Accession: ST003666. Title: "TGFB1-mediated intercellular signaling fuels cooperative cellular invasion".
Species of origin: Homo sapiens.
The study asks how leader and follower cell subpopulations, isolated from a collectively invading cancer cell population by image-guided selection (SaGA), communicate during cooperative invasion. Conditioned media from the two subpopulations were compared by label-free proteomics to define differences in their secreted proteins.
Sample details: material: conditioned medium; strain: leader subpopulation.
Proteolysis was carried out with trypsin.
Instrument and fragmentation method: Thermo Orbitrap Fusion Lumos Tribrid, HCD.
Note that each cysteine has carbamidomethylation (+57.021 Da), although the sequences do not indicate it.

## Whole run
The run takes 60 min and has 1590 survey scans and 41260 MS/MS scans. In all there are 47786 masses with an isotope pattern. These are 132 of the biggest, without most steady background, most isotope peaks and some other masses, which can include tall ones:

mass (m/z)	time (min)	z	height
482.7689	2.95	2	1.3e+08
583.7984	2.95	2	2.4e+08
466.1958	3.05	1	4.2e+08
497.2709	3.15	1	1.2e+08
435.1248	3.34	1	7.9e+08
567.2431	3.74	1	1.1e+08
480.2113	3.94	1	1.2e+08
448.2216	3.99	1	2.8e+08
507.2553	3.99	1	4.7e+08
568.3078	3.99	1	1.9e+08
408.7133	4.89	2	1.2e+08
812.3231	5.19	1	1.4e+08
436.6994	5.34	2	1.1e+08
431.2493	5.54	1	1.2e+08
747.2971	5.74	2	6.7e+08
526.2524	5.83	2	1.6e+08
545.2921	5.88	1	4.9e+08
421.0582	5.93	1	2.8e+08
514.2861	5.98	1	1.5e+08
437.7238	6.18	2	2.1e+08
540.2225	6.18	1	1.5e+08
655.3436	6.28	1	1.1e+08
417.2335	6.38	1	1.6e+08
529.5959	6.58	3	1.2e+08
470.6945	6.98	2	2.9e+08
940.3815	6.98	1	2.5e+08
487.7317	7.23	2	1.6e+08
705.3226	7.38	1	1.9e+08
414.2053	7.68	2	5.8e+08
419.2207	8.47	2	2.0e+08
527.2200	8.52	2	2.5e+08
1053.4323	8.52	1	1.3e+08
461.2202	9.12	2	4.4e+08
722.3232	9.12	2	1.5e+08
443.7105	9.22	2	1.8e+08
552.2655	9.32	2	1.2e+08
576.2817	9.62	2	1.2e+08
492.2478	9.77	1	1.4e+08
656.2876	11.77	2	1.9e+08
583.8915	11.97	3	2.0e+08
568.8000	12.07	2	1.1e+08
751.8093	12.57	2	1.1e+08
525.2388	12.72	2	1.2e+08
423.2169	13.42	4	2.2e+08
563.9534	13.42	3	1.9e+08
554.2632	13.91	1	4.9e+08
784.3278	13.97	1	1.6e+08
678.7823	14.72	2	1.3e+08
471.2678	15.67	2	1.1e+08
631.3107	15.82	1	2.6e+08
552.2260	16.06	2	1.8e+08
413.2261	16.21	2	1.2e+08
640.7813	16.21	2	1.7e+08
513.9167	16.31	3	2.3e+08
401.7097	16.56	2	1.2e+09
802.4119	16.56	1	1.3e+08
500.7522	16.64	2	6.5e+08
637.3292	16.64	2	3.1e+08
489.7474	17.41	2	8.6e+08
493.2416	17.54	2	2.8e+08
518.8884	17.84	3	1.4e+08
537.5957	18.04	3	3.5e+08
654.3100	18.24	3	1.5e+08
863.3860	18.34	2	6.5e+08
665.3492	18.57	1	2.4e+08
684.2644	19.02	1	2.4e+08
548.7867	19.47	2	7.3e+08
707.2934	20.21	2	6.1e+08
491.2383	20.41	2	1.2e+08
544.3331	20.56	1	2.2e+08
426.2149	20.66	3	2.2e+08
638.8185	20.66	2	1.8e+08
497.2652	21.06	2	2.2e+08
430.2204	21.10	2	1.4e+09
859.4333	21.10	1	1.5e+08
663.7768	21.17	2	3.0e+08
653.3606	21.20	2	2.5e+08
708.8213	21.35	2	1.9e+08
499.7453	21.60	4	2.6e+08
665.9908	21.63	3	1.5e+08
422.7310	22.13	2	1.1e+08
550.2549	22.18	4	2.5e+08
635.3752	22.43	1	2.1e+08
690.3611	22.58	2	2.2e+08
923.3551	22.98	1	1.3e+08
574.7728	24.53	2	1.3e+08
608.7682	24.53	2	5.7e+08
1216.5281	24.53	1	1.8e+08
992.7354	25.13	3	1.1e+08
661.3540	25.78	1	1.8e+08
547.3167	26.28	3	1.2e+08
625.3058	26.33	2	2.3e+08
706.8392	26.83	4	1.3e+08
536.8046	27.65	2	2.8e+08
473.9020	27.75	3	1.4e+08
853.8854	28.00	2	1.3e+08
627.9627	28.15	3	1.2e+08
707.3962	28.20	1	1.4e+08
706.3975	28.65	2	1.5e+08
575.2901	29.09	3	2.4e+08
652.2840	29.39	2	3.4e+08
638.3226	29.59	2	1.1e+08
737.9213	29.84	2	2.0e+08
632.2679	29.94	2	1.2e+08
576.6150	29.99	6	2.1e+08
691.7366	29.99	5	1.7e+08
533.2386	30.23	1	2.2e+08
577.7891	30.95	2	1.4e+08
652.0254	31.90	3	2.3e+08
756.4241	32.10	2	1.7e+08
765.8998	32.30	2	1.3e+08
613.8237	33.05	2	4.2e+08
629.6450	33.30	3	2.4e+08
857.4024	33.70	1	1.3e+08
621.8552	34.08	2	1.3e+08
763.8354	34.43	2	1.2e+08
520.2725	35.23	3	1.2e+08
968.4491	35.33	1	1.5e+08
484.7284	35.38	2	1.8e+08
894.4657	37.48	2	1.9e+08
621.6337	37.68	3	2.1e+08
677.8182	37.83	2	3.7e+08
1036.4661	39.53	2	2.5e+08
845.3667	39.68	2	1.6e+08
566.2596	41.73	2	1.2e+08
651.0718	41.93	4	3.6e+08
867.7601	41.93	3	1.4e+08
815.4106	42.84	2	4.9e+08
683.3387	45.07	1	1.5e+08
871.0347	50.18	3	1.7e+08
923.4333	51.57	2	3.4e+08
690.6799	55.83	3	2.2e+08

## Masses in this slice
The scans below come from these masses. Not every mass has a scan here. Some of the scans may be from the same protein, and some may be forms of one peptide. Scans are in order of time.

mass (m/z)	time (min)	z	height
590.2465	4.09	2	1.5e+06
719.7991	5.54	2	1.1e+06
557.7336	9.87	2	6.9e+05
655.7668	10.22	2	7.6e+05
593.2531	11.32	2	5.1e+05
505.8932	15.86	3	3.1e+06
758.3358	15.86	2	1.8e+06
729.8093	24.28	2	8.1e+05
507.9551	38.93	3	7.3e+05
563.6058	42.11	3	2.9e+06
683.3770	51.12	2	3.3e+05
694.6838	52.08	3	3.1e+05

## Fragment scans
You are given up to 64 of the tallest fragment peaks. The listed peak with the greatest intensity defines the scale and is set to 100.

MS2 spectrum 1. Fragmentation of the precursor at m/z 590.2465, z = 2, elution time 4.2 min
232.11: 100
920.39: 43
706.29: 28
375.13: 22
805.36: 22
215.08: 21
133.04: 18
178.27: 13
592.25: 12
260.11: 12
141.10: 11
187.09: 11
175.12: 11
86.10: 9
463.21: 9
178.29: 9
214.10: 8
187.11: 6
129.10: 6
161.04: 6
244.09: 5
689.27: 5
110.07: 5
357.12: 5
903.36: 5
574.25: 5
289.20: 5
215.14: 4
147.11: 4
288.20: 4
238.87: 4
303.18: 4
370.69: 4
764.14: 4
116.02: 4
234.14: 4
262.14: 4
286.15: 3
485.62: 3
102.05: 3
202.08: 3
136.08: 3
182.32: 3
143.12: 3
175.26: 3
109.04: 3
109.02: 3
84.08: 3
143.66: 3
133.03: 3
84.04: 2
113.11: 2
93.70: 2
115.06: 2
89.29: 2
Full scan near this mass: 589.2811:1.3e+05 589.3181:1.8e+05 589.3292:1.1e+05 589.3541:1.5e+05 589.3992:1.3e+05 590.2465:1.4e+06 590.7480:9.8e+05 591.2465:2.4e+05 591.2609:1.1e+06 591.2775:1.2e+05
Peak annotations:
- y1, 175.12
- y2, 303.18
- y3, 463.21
- y4, 592.25
- y5, 706.29
- y6, 805.36
- y7, 920.39
- b2, 260.11
- b3, 375.13
- y2-NH3, 286.15
- y5-NH3, 689.27
- y7-NH3, 903.36
- b3-H2O, 357.12
- a1, 133.04
- a2, 232.11
- internal NE, 244.09
- imm. E-H2O, 84.04
- imm. E, 102.05
Peptide: CVDVNECQR (prob. 99%)
From: Fibulin-1 (FBLN1, P23142)

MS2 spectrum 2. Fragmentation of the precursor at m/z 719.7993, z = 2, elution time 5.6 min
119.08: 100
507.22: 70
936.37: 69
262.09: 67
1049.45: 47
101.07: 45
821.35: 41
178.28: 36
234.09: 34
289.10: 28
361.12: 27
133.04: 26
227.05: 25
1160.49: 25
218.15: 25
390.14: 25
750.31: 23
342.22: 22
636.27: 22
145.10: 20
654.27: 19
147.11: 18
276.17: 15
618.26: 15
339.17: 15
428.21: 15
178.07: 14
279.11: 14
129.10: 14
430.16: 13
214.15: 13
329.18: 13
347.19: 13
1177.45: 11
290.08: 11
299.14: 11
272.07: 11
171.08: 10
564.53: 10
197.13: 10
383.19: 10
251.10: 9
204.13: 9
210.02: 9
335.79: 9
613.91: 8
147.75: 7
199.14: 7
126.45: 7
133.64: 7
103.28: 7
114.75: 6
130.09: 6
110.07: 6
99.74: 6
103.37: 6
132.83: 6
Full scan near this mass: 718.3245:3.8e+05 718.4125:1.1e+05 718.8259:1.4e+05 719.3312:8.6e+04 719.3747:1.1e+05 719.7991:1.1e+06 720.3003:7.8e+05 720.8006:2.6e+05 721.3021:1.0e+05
Peak annotations:
- y1, 147.11
- y2, 218.15
- y3, 347.19
- y4, 507.22
- y5, 636.27
- y6, 750.31
- y7, 821.35
- y8, 936.37
- y9, 1049.45
- b2, 262.09
- b3, 390.14
- b5, 618.26
- y1-H2O, 129.10
- y1-NH3, 130.09
- y3-H2O, 329.18
- y10-NH3, 1160.49
- a2, 234.09
- internal EC-H2O, 272.07
- internal CQ, 289.10
- internal EC, 290.08
- internal CEA, 361.12
- internal QLDA, 428.21
- internal DANE, 430.16
- imm. Q, 101.07
- imm. C(cam), 133.04
Peptide: TCQLDANECEAK (prob. 99%)
From: Protein jagged-1 (JAG1, P78504)

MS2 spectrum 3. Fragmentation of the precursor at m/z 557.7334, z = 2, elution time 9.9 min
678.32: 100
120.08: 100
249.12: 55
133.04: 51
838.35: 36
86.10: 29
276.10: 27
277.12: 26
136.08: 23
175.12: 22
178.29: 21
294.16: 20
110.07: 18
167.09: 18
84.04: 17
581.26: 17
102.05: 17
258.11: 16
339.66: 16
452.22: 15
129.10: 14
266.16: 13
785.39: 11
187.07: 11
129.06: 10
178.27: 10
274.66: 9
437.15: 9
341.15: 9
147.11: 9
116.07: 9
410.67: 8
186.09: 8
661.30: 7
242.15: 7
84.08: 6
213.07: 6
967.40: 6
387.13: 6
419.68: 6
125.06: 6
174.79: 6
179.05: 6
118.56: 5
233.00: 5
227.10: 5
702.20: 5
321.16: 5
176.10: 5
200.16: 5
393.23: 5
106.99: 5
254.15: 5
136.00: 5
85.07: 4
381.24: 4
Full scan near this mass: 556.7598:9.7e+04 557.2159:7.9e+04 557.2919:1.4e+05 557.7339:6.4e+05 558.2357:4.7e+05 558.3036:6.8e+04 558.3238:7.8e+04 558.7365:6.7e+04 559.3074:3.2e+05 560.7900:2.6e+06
Peak annotations:
- y1, 175.12
- y3, 452.22
- y4, 581.26
- y5, 678.32
- y5++, 339.66
- y6, 838.35
- y6++, 419.68
- b2, 277.12
- y2-NH3, 321.16
- y6-H2O++, 410.67
- a2, 249.12
- internal PE, 227.10
- internal PEN, 341.15
- internal ECP, 387.13
- imm. E-H2O, 84.04
- imm. E, 102.05
- imm. F, 120.08
- imm. C(cam), 133.04
- imm. Y, 136.08
Peptide: FECPENYR (prob. 99%)
From: Fibulin-1 (FBLN1, P23142)

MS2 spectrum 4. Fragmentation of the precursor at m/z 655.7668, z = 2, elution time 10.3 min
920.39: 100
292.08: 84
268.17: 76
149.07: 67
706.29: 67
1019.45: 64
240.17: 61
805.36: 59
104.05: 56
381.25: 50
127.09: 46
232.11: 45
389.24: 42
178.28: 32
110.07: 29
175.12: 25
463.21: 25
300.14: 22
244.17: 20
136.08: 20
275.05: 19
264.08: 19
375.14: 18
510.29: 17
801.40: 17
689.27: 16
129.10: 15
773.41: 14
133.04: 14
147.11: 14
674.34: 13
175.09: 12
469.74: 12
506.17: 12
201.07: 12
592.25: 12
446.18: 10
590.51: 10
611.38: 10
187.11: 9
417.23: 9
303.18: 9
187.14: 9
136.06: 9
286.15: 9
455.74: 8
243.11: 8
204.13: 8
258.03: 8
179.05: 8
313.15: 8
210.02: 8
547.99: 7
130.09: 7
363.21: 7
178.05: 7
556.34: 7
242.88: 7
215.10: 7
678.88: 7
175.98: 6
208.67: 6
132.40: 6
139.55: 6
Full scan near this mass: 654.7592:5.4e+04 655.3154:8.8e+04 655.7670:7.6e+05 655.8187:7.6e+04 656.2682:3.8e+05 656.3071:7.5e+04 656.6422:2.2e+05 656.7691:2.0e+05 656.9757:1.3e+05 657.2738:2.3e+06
Against scan 1, the neutral mass is about 131.04 Da heavier. Shared peaks include scan 1's y1, y2, y3, y4, y5, y6 and y7. Moved by the same mass: scan 1's b3 to 506.17 (b4 here).
Peak annotations:
- y1, 175.12
- y2, 303.18
- y3, 463.21
- y4, 592.25
- y5, 706.29
- y6, 805.36
- y7, 920.39
- y8, 1019.45
- b2, 292.08
- b4, 506.17
- y2-NH3, 286.15
- y3-NH3, 446.18
- y5-NH3, 689.27
- a2, 264.08
- internal CVD, 375.14
- imm. M, 104.05
- imm. C(cam), 133.04
Peptide: MCVDVNECQR (prob. 99%)
From: Fibulin-1 (FBLN1, P23142)

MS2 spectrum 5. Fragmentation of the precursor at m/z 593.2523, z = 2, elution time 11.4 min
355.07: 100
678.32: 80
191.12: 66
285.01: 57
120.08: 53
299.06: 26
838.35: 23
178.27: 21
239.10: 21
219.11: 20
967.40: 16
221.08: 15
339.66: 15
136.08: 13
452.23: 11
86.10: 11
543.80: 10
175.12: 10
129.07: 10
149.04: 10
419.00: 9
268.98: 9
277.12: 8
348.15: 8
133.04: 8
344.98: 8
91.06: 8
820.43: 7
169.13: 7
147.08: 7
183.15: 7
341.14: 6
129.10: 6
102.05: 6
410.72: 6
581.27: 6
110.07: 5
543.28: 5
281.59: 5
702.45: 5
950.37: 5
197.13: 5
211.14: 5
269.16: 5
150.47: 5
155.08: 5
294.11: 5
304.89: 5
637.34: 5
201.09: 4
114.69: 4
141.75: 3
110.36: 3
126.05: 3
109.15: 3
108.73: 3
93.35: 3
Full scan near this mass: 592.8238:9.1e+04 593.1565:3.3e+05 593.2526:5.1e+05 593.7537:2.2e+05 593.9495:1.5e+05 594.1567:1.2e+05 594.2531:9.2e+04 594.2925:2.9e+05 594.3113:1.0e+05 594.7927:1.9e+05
Relative to scan 3, the neutral mass is about 71.04 Da heavier. The peaks in common include that scan's y1, y3, y4, y5, y5++ and y6. Moved by the same mass: that scan's b2 to 348.15 (b3 here).
Peak annotations:
- y1, 175.12
- y3, 452.23
- y4, 581.27
- y5, 678.32
- y5++, 339.66
- y6, 838.35
- y7, 967.40
- b2, 219.11
- b3, 348.15
- y7-NH3, 950.37
- a2, 191.12
- internal FE, 277.12
- internal PEN, 341.14
- imm. E, 102.05
- imm. F, 120.08
- imm. C(cam), 133.04
- imm. Y, 136.08
Peptide: AFECPENYR (prob. 99%)
From: Fibulin-1 (FBLN1, P23142)

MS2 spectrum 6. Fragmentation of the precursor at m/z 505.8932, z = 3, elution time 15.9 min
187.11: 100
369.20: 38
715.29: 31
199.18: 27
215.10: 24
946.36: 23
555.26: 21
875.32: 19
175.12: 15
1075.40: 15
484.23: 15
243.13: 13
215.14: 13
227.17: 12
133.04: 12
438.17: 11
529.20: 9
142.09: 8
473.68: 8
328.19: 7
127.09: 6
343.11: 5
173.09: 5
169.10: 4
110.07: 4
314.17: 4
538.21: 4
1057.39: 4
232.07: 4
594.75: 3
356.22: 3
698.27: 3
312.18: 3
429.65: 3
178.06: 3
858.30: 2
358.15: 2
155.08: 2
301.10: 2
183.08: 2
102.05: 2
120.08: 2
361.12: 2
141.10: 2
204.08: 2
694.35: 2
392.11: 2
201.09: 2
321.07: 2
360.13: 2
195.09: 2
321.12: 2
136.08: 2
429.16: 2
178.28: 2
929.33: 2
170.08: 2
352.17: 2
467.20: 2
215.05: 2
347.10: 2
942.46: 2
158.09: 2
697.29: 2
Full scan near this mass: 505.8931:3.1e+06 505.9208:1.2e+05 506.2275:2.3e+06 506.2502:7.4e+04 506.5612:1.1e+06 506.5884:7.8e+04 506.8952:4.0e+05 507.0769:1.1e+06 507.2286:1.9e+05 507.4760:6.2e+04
Peak annotations:
- y1, 175.12
- y2, 312.18
- y3, 369.20
- y4, 484.23
- y5, 555.26
- y6, 715.29
- y6++, 358.15
- y7, 875.32
- y7++, 438.17
- y8, 946.36
- y8++, 473.68
- y9, 1075.40
- y9++, 538.21
- y10++, 594.75
- b2, 215.10
- b3, 328.19
- y1-NH3, 158.09
- y3-NH3, 352.17
- y4-NH3, 467.20
- y6-H2O, 697.29
- y6-NH3, 698.27
- y7-NH3, 858.30
- y7-H2O++, 429.16
- y7-NH3++, 429.65
- y8-NH3, 929.33
- y9-H2O, 1057.39
- y9-H2O++, 529.20
- a2, 187.11
- internal EA-CO, 173.09
- internal EA-H2O, 183.08
- internal GH, 195.09
- internal LL-CO, 199.18
- internal EA, 201.09
- internal AC-CO, 204.08
- internal LE-CO, 215.14
- internal LL, 227.17
- internal AC, 232.07
- internal LE, 243.13
- internal LEA, 314.17
- internal CC, 321.07
- internal EAC-H2O, 343.11
- internal CAD, 347.10
- internal LLE, 356.22
- internal EAC, 361.12
- internal ACC, 392.11
- imm. E, 102.05
- imm. H, 110.07
- imm. C(cam), 133.04
Peptide: DVLLEACCADGHR (prob. 99%)
From: Fibulin-1 (FBLN1, P23142)

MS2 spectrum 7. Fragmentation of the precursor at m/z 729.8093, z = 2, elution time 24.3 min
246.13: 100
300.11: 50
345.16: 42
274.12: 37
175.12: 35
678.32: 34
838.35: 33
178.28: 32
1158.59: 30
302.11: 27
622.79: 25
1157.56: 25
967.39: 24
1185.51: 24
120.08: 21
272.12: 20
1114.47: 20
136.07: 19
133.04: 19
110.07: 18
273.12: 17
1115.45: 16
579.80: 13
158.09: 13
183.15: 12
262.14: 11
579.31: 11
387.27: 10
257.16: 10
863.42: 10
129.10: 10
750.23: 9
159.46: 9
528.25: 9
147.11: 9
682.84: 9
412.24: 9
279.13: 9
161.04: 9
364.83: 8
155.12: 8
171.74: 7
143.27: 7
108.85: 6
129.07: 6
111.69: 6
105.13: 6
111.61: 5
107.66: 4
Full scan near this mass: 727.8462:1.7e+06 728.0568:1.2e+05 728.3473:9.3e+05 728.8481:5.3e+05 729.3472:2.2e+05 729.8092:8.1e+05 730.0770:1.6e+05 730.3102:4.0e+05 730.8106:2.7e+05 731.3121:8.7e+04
Against scan 5, this peptide measures about 273.11 Da heavier. Shared peaks include scan 5's y1, y5, y6 and y7.
Peak annotations:
- y1, 175.12
- y5, 678.32
- y6, 838.35
- y7, 967.39
- y8, 1114.47
- y9, 1185.51
- b2, 274.12
- b3, 345.16
- y1-NH3, 158.09
- a1, 133.04
- a2, 246.13
- imm. F, 120.08
- imm. Y, 136.07
Peptide: CLAFECPENYR (prob. 99%)
From: Fibulin-1 (FBLN1, P23142)

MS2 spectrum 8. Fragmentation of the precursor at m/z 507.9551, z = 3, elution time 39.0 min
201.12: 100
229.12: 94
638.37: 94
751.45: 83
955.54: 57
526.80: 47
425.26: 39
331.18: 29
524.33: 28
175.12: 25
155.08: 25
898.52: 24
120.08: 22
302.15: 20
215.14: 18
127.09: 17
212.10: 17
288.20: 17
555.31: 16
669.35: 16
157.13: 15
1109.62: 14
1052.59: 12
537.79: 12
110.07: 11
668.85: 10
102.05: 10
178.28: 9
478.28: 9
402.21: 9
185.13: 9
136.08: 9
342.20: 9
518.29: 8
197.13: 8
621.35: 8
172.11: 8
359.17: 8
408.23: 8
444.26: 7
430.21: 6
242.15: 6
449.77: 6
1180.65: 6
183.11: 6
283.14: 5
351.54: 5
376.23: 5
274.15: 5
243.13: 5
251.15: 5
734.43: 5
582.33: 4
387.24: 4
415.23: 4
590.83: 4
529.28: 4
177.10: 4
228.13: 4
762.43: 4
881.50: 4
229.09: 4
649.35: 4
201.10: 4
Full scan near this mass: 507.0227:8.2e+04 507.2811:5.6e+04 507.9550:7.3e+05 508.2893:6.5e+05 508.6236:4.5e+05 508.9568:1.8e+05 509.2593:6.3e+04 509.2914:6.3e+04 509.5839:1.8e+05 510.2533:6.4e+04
Peak annotations:
- y1, 175.12
- y2, 288.20
- y3, 425.26
- y4, 524.33
- y5, 638.37
- y6, 751.45
- y6++, 376.23
- y7, 898.52
- y7++, 449.77
- y8, 955.54
- y8++, 478.28
- y9, 1052.59
- y9++, 526.80
- y10, 1109.62
- y10++, 555.31
- y11, 1180.65
- y11++, 590.83
- b2, 229.12
- b3, 342.20
- y3-NH3, 408.23
- y5-NH3, 621.35
- y6-NH3, 734.43
- y7-NH3, 881.50
- a2, 201.12
- internal GP-CO, 127.09
- internal GP, 155.08
- internal IA-CO, 157.13
- internal IA, 185.13
- internal GPG, 212.10
- internal EI-CO, 215.14
- internal IN, 228.13
- internal IAG, 242.15
- internal EI, 243.13
- internal HL, 251.15
- internal AGPG, 283.14
- internal PGF, 302.15
- internal GPGF, 359.17
- internal PGFI, 415.23
- internal PGFIN, 529.28
- imm. E, 102.05
- imm. H, 110.07
- imm. F, 120.08
Peptide: VEIAGPGFINVHLR (prob. 99%)
From: Arginine--tRNA ligase, cytoplasmic (RARS1, P54136)

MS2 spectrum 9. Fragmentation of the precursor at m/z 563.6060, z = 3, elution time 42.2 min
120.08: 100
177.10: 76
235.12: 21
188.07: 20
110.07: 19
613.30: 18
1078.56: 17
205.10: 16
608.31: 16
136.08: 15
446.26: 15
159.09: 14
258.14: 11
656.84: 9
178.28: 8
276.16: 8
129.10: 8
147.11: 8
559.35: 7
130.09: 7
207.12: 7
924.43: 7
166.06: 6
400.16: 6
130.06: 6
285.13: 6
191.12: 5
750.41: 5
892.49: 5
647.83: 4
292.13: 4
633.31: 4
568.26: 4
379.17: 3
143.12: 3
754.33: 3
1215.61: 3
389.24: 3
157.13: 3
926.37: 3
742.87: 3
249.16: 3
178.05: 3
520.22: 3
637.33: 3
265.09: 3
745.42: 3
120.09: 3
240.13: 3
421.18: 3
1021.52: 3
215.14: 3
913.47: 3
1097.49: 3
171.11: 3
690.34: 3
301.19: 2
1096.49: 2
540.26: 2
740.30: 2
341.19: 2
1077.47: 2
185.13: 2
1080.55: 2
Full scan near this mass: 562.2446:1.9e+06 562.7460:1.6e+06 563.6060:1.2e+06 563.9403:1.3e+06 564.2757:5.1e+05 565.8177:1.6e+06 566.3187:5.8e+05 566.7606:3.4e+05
Peak annotations:
- y1, 147.11
- y2, 276.16
- y3, 389.24
- y4, 446.26
- y5, 559.35
- y6, 745.42
- y7, 892.49
- y8, 1021.52
- y9, 1078.56
- y10, 1215.61
- y10++, 608.31
- y11++, 656.84
- y13++, 742.87
- b2, 205.10
- y1-H2O, 129.10
- y1-NH3, 130.09
- y2-H2O, 258.14
- y11-H2O++, 647.83
- b9-H2O, 926.37
- a2, 177.10
- internal LG-CO, 143.12
- internal LG, 171.11
- internal PH-CO, 207.12
- internal PH, 235.12
- internal PHGE, 421.18
- internal PHGEFW, 754.33
- imm. H, 110.07
- imm. F, 120.08
- imm. W, 159.09
Peptide: GFGDPHGEFWLGLEK (prob. 99%)
From: Angiopoietin-related protein 4 (ANGPTL4, Q9BY76)

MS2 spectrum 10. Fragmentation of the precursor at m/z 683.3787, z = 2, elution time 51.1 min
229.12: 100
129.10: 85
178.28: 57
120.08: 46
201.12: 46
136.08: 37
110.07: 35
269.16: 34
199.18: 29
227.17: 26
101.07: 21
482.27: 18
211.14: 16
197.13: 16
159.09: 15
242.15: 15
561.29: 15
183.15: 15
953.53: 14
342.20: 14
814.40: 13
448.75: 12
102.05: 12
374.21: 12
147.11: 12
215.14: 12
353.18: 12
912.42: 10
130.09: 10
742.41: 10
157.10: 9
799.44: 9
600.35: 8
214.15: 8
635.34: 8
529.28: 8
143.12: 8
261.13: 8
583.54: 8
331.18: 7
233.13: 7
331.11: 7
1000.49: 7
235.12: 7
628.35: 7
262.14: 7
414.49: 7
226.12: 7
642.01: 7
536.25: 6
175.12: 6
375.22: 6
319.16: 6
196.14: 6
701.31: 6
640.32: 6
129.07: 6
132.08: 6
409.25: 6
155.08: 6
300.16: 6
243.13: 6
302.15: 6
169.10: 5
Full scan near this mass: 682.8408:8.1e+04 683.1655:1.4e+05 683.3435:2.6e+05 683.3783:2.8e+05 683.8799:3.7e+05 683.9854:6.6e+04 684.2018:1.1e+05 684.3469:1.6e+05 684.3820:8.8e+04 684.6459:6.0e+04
Compared with scan 8, this peptide measures about 156.10 Da lighter. Shared peaks include scan 8's b2 and b3. Moved by the same mass, divided by the ion's charge: that scan's y3 to 269.16 (y2 here), y5 to 482.27 (y4 here), y7 to 742.41 (y6 here), y8 to 799.44 (y7 here), y9++ to 448.75 (y8++ here).
Peak annotations:
- y2, 269.16
- y4, 482.27
- y6, 742.41
- y7, 799.44
- y8++, 448.75
- y9, 953.53
- b2, 229.12
- b3, 342.20
- a2, 201.12
- internal AGP, 226.12
- internal IAG, 242.15
- internal PGF, 302.15
- internal PGFIN, 529.28
- imm. E, 102.05
- imm. H, 110.07
- imm. F, 120.08
Peptide: VEIAGPGFINVHL (prob. 99%)
From: Arginine--tRNA ligase, cytoplasmic (RARS1, P54136)

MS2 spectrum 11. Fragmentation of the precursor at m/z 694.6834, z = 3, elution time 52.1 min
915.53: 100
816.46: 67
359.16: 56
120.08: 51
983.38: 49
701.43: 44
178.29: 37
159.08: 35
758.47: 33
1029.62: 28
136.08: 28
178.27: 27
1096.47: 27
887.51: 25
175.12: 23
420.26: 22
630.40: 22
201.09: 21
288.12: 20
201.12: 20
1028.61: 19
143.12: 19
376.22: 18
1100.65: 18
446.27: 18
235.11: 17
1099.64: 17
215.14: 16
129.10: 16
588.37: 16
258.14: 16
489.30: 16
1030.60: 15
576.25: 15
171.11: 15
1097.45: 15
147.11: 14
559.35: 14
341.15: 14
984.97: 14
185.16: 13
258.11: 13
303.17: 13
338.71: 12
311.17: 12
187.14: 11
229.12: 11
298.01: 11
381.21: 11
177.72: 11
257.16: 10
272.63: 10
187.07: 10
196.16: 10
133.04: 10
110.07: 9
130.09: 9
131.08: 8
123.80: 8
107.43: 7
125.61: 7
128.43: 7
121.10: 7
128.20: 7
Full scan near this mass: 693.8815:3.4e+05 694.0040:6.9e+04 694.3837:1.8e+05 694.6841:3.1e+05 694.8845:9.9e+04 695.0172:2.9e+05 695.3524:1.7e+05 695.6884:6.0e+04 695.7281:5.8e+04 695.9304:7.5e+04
Peak annotations:
- y1, 147.11
- y3, 376.22
- y4, 489.30
- y5, 588.37
- y7, 758.47
- y8, 887.51
- y18++, 984.97
- b2, 171.11
- b9, 983.38
- b10, 1096.47
- y1-H2O, 129.10
- y1-NH3, 130.09
- y2-H2O, 257.16
- y2-NH3, 258.14
- b4-H2O, 311.17
- a2, 143.12
- imm. C(cam), 133.04
Peptide: LGGTIDDCELVEGLVLTQK with a sodium ion in place of a proton (+21.982 Da) (unlocalised) (prob. 90%)
From: T-complex protein 1 subunit delta (CCT4, P50991)

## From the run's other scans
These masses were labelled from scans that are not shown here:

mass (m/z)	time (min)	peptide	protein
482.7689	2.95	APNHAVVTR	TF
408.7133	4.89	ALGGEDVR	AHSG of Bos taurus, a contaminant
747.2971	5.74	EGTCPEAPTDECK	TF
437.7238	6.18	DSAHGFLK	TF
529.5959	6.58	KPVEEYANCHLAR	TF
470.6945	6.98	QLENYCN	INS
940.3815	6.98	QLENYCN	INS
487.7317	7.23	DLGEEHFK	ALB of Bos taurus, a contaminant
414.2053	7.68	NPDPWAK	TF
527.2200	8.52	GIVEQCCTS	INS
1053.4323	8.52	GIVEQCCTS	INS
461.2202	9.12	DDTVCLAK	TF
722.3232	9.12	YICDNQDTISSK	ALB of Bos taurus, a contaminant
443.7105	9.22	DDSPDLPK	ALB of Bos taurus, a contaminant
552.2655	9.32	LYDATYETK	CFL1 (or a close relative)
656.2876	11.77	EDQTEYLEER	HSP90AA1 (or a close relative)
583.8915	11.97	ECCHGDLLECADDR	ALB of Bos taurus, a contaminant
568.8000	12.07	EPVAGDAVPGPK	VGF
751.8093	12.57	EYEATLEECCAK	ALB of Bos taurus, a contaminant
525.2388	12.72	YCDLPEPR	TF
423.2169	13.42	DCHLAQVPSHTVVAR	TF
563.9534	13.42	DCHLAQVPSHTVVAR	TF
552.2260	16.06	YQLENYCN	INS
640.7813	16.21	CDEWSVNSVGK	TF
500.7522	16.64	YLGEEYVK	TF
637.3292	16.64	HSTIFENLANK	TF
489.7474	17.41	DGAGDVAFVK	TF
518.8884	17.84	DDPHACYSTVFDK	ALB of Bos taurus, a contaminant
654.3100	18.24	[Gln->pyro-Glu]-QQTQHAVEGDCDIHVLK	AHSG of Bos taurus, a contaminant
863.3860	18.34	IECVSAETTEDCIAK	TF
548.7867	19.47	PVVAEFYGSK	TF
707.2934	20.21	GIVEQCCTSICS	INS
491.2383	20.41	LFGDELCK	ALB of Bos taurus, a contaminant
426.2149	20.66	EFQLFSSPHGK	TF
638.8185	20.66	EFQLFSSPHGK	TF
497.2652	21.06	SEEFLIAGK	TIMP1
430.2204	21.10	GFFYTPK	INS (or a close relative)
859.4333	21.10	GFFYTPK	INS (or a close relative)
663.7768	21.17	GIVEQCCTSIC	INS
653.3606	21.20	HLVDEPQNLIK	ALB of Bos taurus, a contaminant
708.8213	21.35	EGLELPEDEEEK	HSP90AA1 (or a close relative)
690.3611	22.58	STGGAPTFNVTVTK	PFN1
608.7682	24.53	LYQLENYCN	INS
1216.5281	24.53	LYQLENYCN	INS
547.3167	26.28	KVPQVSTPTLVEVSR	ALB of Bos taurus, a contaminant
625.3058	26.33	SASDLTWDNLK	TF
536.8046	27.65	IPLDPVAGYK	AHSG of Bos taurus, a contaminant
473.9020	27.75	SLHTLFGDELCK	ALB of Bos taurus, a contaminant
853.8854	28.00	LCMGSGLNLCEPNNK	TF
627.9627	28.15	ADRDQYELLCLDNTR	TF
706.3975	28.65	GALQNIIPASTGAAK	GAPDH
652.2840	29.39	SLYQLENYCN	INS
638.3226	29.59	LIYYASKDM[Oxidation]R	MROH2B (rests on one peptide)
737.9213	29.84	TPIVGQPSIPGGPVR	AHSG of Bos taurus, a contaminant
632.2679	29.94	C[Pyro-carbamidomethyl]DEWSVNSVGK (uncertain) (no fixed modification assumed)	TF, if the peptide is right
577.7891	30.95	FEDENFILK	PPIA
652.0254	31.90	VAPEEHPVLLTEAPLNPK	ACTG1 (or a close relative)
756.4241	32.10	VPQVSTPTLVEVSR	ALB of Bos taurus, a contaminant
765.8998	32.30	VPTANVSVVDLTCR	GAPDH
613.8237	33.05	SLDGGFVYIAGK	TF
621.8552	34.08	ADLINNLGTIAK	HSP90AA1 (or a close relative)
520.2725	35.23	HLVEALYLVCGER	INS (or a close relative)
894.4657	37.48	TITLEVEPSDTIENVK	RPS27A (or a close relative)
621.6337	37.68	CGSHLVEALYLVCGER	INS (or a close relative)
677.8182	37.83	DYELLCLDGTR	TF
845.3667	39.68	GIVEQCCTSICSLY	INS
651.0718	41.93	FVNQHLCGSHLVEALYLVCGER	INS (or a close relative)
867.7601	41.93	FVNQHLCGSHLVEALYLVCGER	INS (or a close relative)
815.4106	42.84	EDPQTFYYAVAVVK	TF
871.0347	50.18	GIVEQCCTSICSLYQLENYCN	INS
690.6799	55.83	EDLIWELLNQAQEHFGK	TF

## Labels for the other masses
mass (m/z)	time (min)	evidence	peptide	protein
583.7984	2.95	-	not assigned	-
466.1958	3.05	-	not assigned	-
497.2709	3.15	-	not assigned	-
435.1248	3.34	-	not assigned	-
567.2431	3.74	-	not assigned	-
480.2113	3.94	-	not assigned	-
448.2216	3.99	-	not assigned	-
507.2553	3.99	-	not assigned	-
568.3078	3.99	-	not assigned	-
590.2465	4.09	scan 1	CVDVNECQR	FBLN1
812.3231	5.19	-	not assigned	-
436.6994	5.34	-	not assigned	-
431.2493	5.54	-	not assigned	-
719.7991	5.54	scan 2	TCQLDANECEAK	JAG1
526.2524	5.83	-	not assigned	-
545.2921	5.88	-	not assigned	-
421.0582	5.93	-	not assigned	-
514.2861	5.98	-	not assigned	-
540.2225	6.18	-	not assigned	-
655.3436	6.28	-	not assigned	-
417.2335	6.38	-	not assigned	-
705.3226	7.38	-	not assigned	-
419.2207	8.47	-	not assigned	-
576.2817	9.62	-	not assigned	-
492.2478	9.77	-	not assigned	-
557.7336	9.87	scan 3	FECPENYR	FBLN1
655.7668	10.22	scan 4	MCVDVNECQR	FBLN1
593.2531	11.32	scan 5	AFECPENYR	FBLN1
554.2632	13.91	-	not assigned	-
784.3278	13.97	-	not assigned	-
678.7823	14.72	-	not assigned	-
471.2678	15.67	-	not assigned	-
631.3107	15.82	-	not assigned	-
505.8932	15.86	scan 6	DVLLEACCADGHR	FBLN1
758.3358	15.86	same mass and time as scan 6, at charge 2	DVLLEACCADGHR	FBLN1
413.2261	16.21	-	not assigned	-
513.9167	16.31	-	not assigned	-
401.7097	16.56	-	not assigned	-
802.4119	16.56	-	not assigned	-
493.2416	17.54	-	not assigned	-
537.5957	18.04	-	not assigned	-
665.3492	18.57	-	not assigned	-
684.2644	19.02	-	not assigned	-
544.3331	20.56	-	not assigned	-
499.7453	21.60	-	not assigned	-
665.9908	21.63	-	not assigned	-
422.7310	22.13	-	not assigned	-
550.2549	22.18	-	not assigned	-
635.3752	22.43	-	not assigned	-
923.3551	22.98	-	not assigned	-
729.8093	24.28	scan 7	CLAFECPENYR	FBLN1
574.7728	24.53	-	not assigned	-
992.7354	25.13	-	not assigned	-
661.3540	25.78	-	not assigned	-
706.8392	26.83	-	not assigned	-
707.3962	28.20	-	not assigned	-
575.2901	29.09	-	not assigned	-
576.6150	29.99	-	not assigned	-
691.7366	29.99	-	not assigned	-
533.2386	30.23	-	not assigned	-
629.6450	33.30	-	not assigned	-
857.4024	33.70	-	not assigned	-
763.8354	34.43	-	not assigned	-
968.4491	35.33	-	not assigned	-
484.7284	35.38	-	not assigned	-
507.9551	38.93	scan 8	VEIAGPGFINVHLR	RARS1
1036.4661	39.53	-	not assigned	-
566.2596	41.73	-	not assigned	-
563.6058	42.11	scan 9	GFGDPHGEFWLGLEK	ANGPTL4
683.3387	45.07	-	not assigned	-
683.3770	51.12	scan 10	VEIAGPGFINVHL	RARS1
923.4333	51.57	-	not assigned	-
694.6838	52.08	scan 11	LGGTIDDCELVEGLVLTQK, carrying a sodium ion in place of a proton (+21.982 Da) at an undetermined site	CCT4

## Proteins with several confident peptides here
- Scans 1, 3, 4, 5, 6 and 7: 6 peptides of Fibulin-1 (FBLN1, P23142). These scans cover residues 30-42, 396-405 and 551-561 of its 703 residues.
- Scans 8 and 10: 2 peptides of Arginine--tRNA ligase, cytoplasmic (RARS1, P54136). These scans cover residues 154-167 of its 660 residues.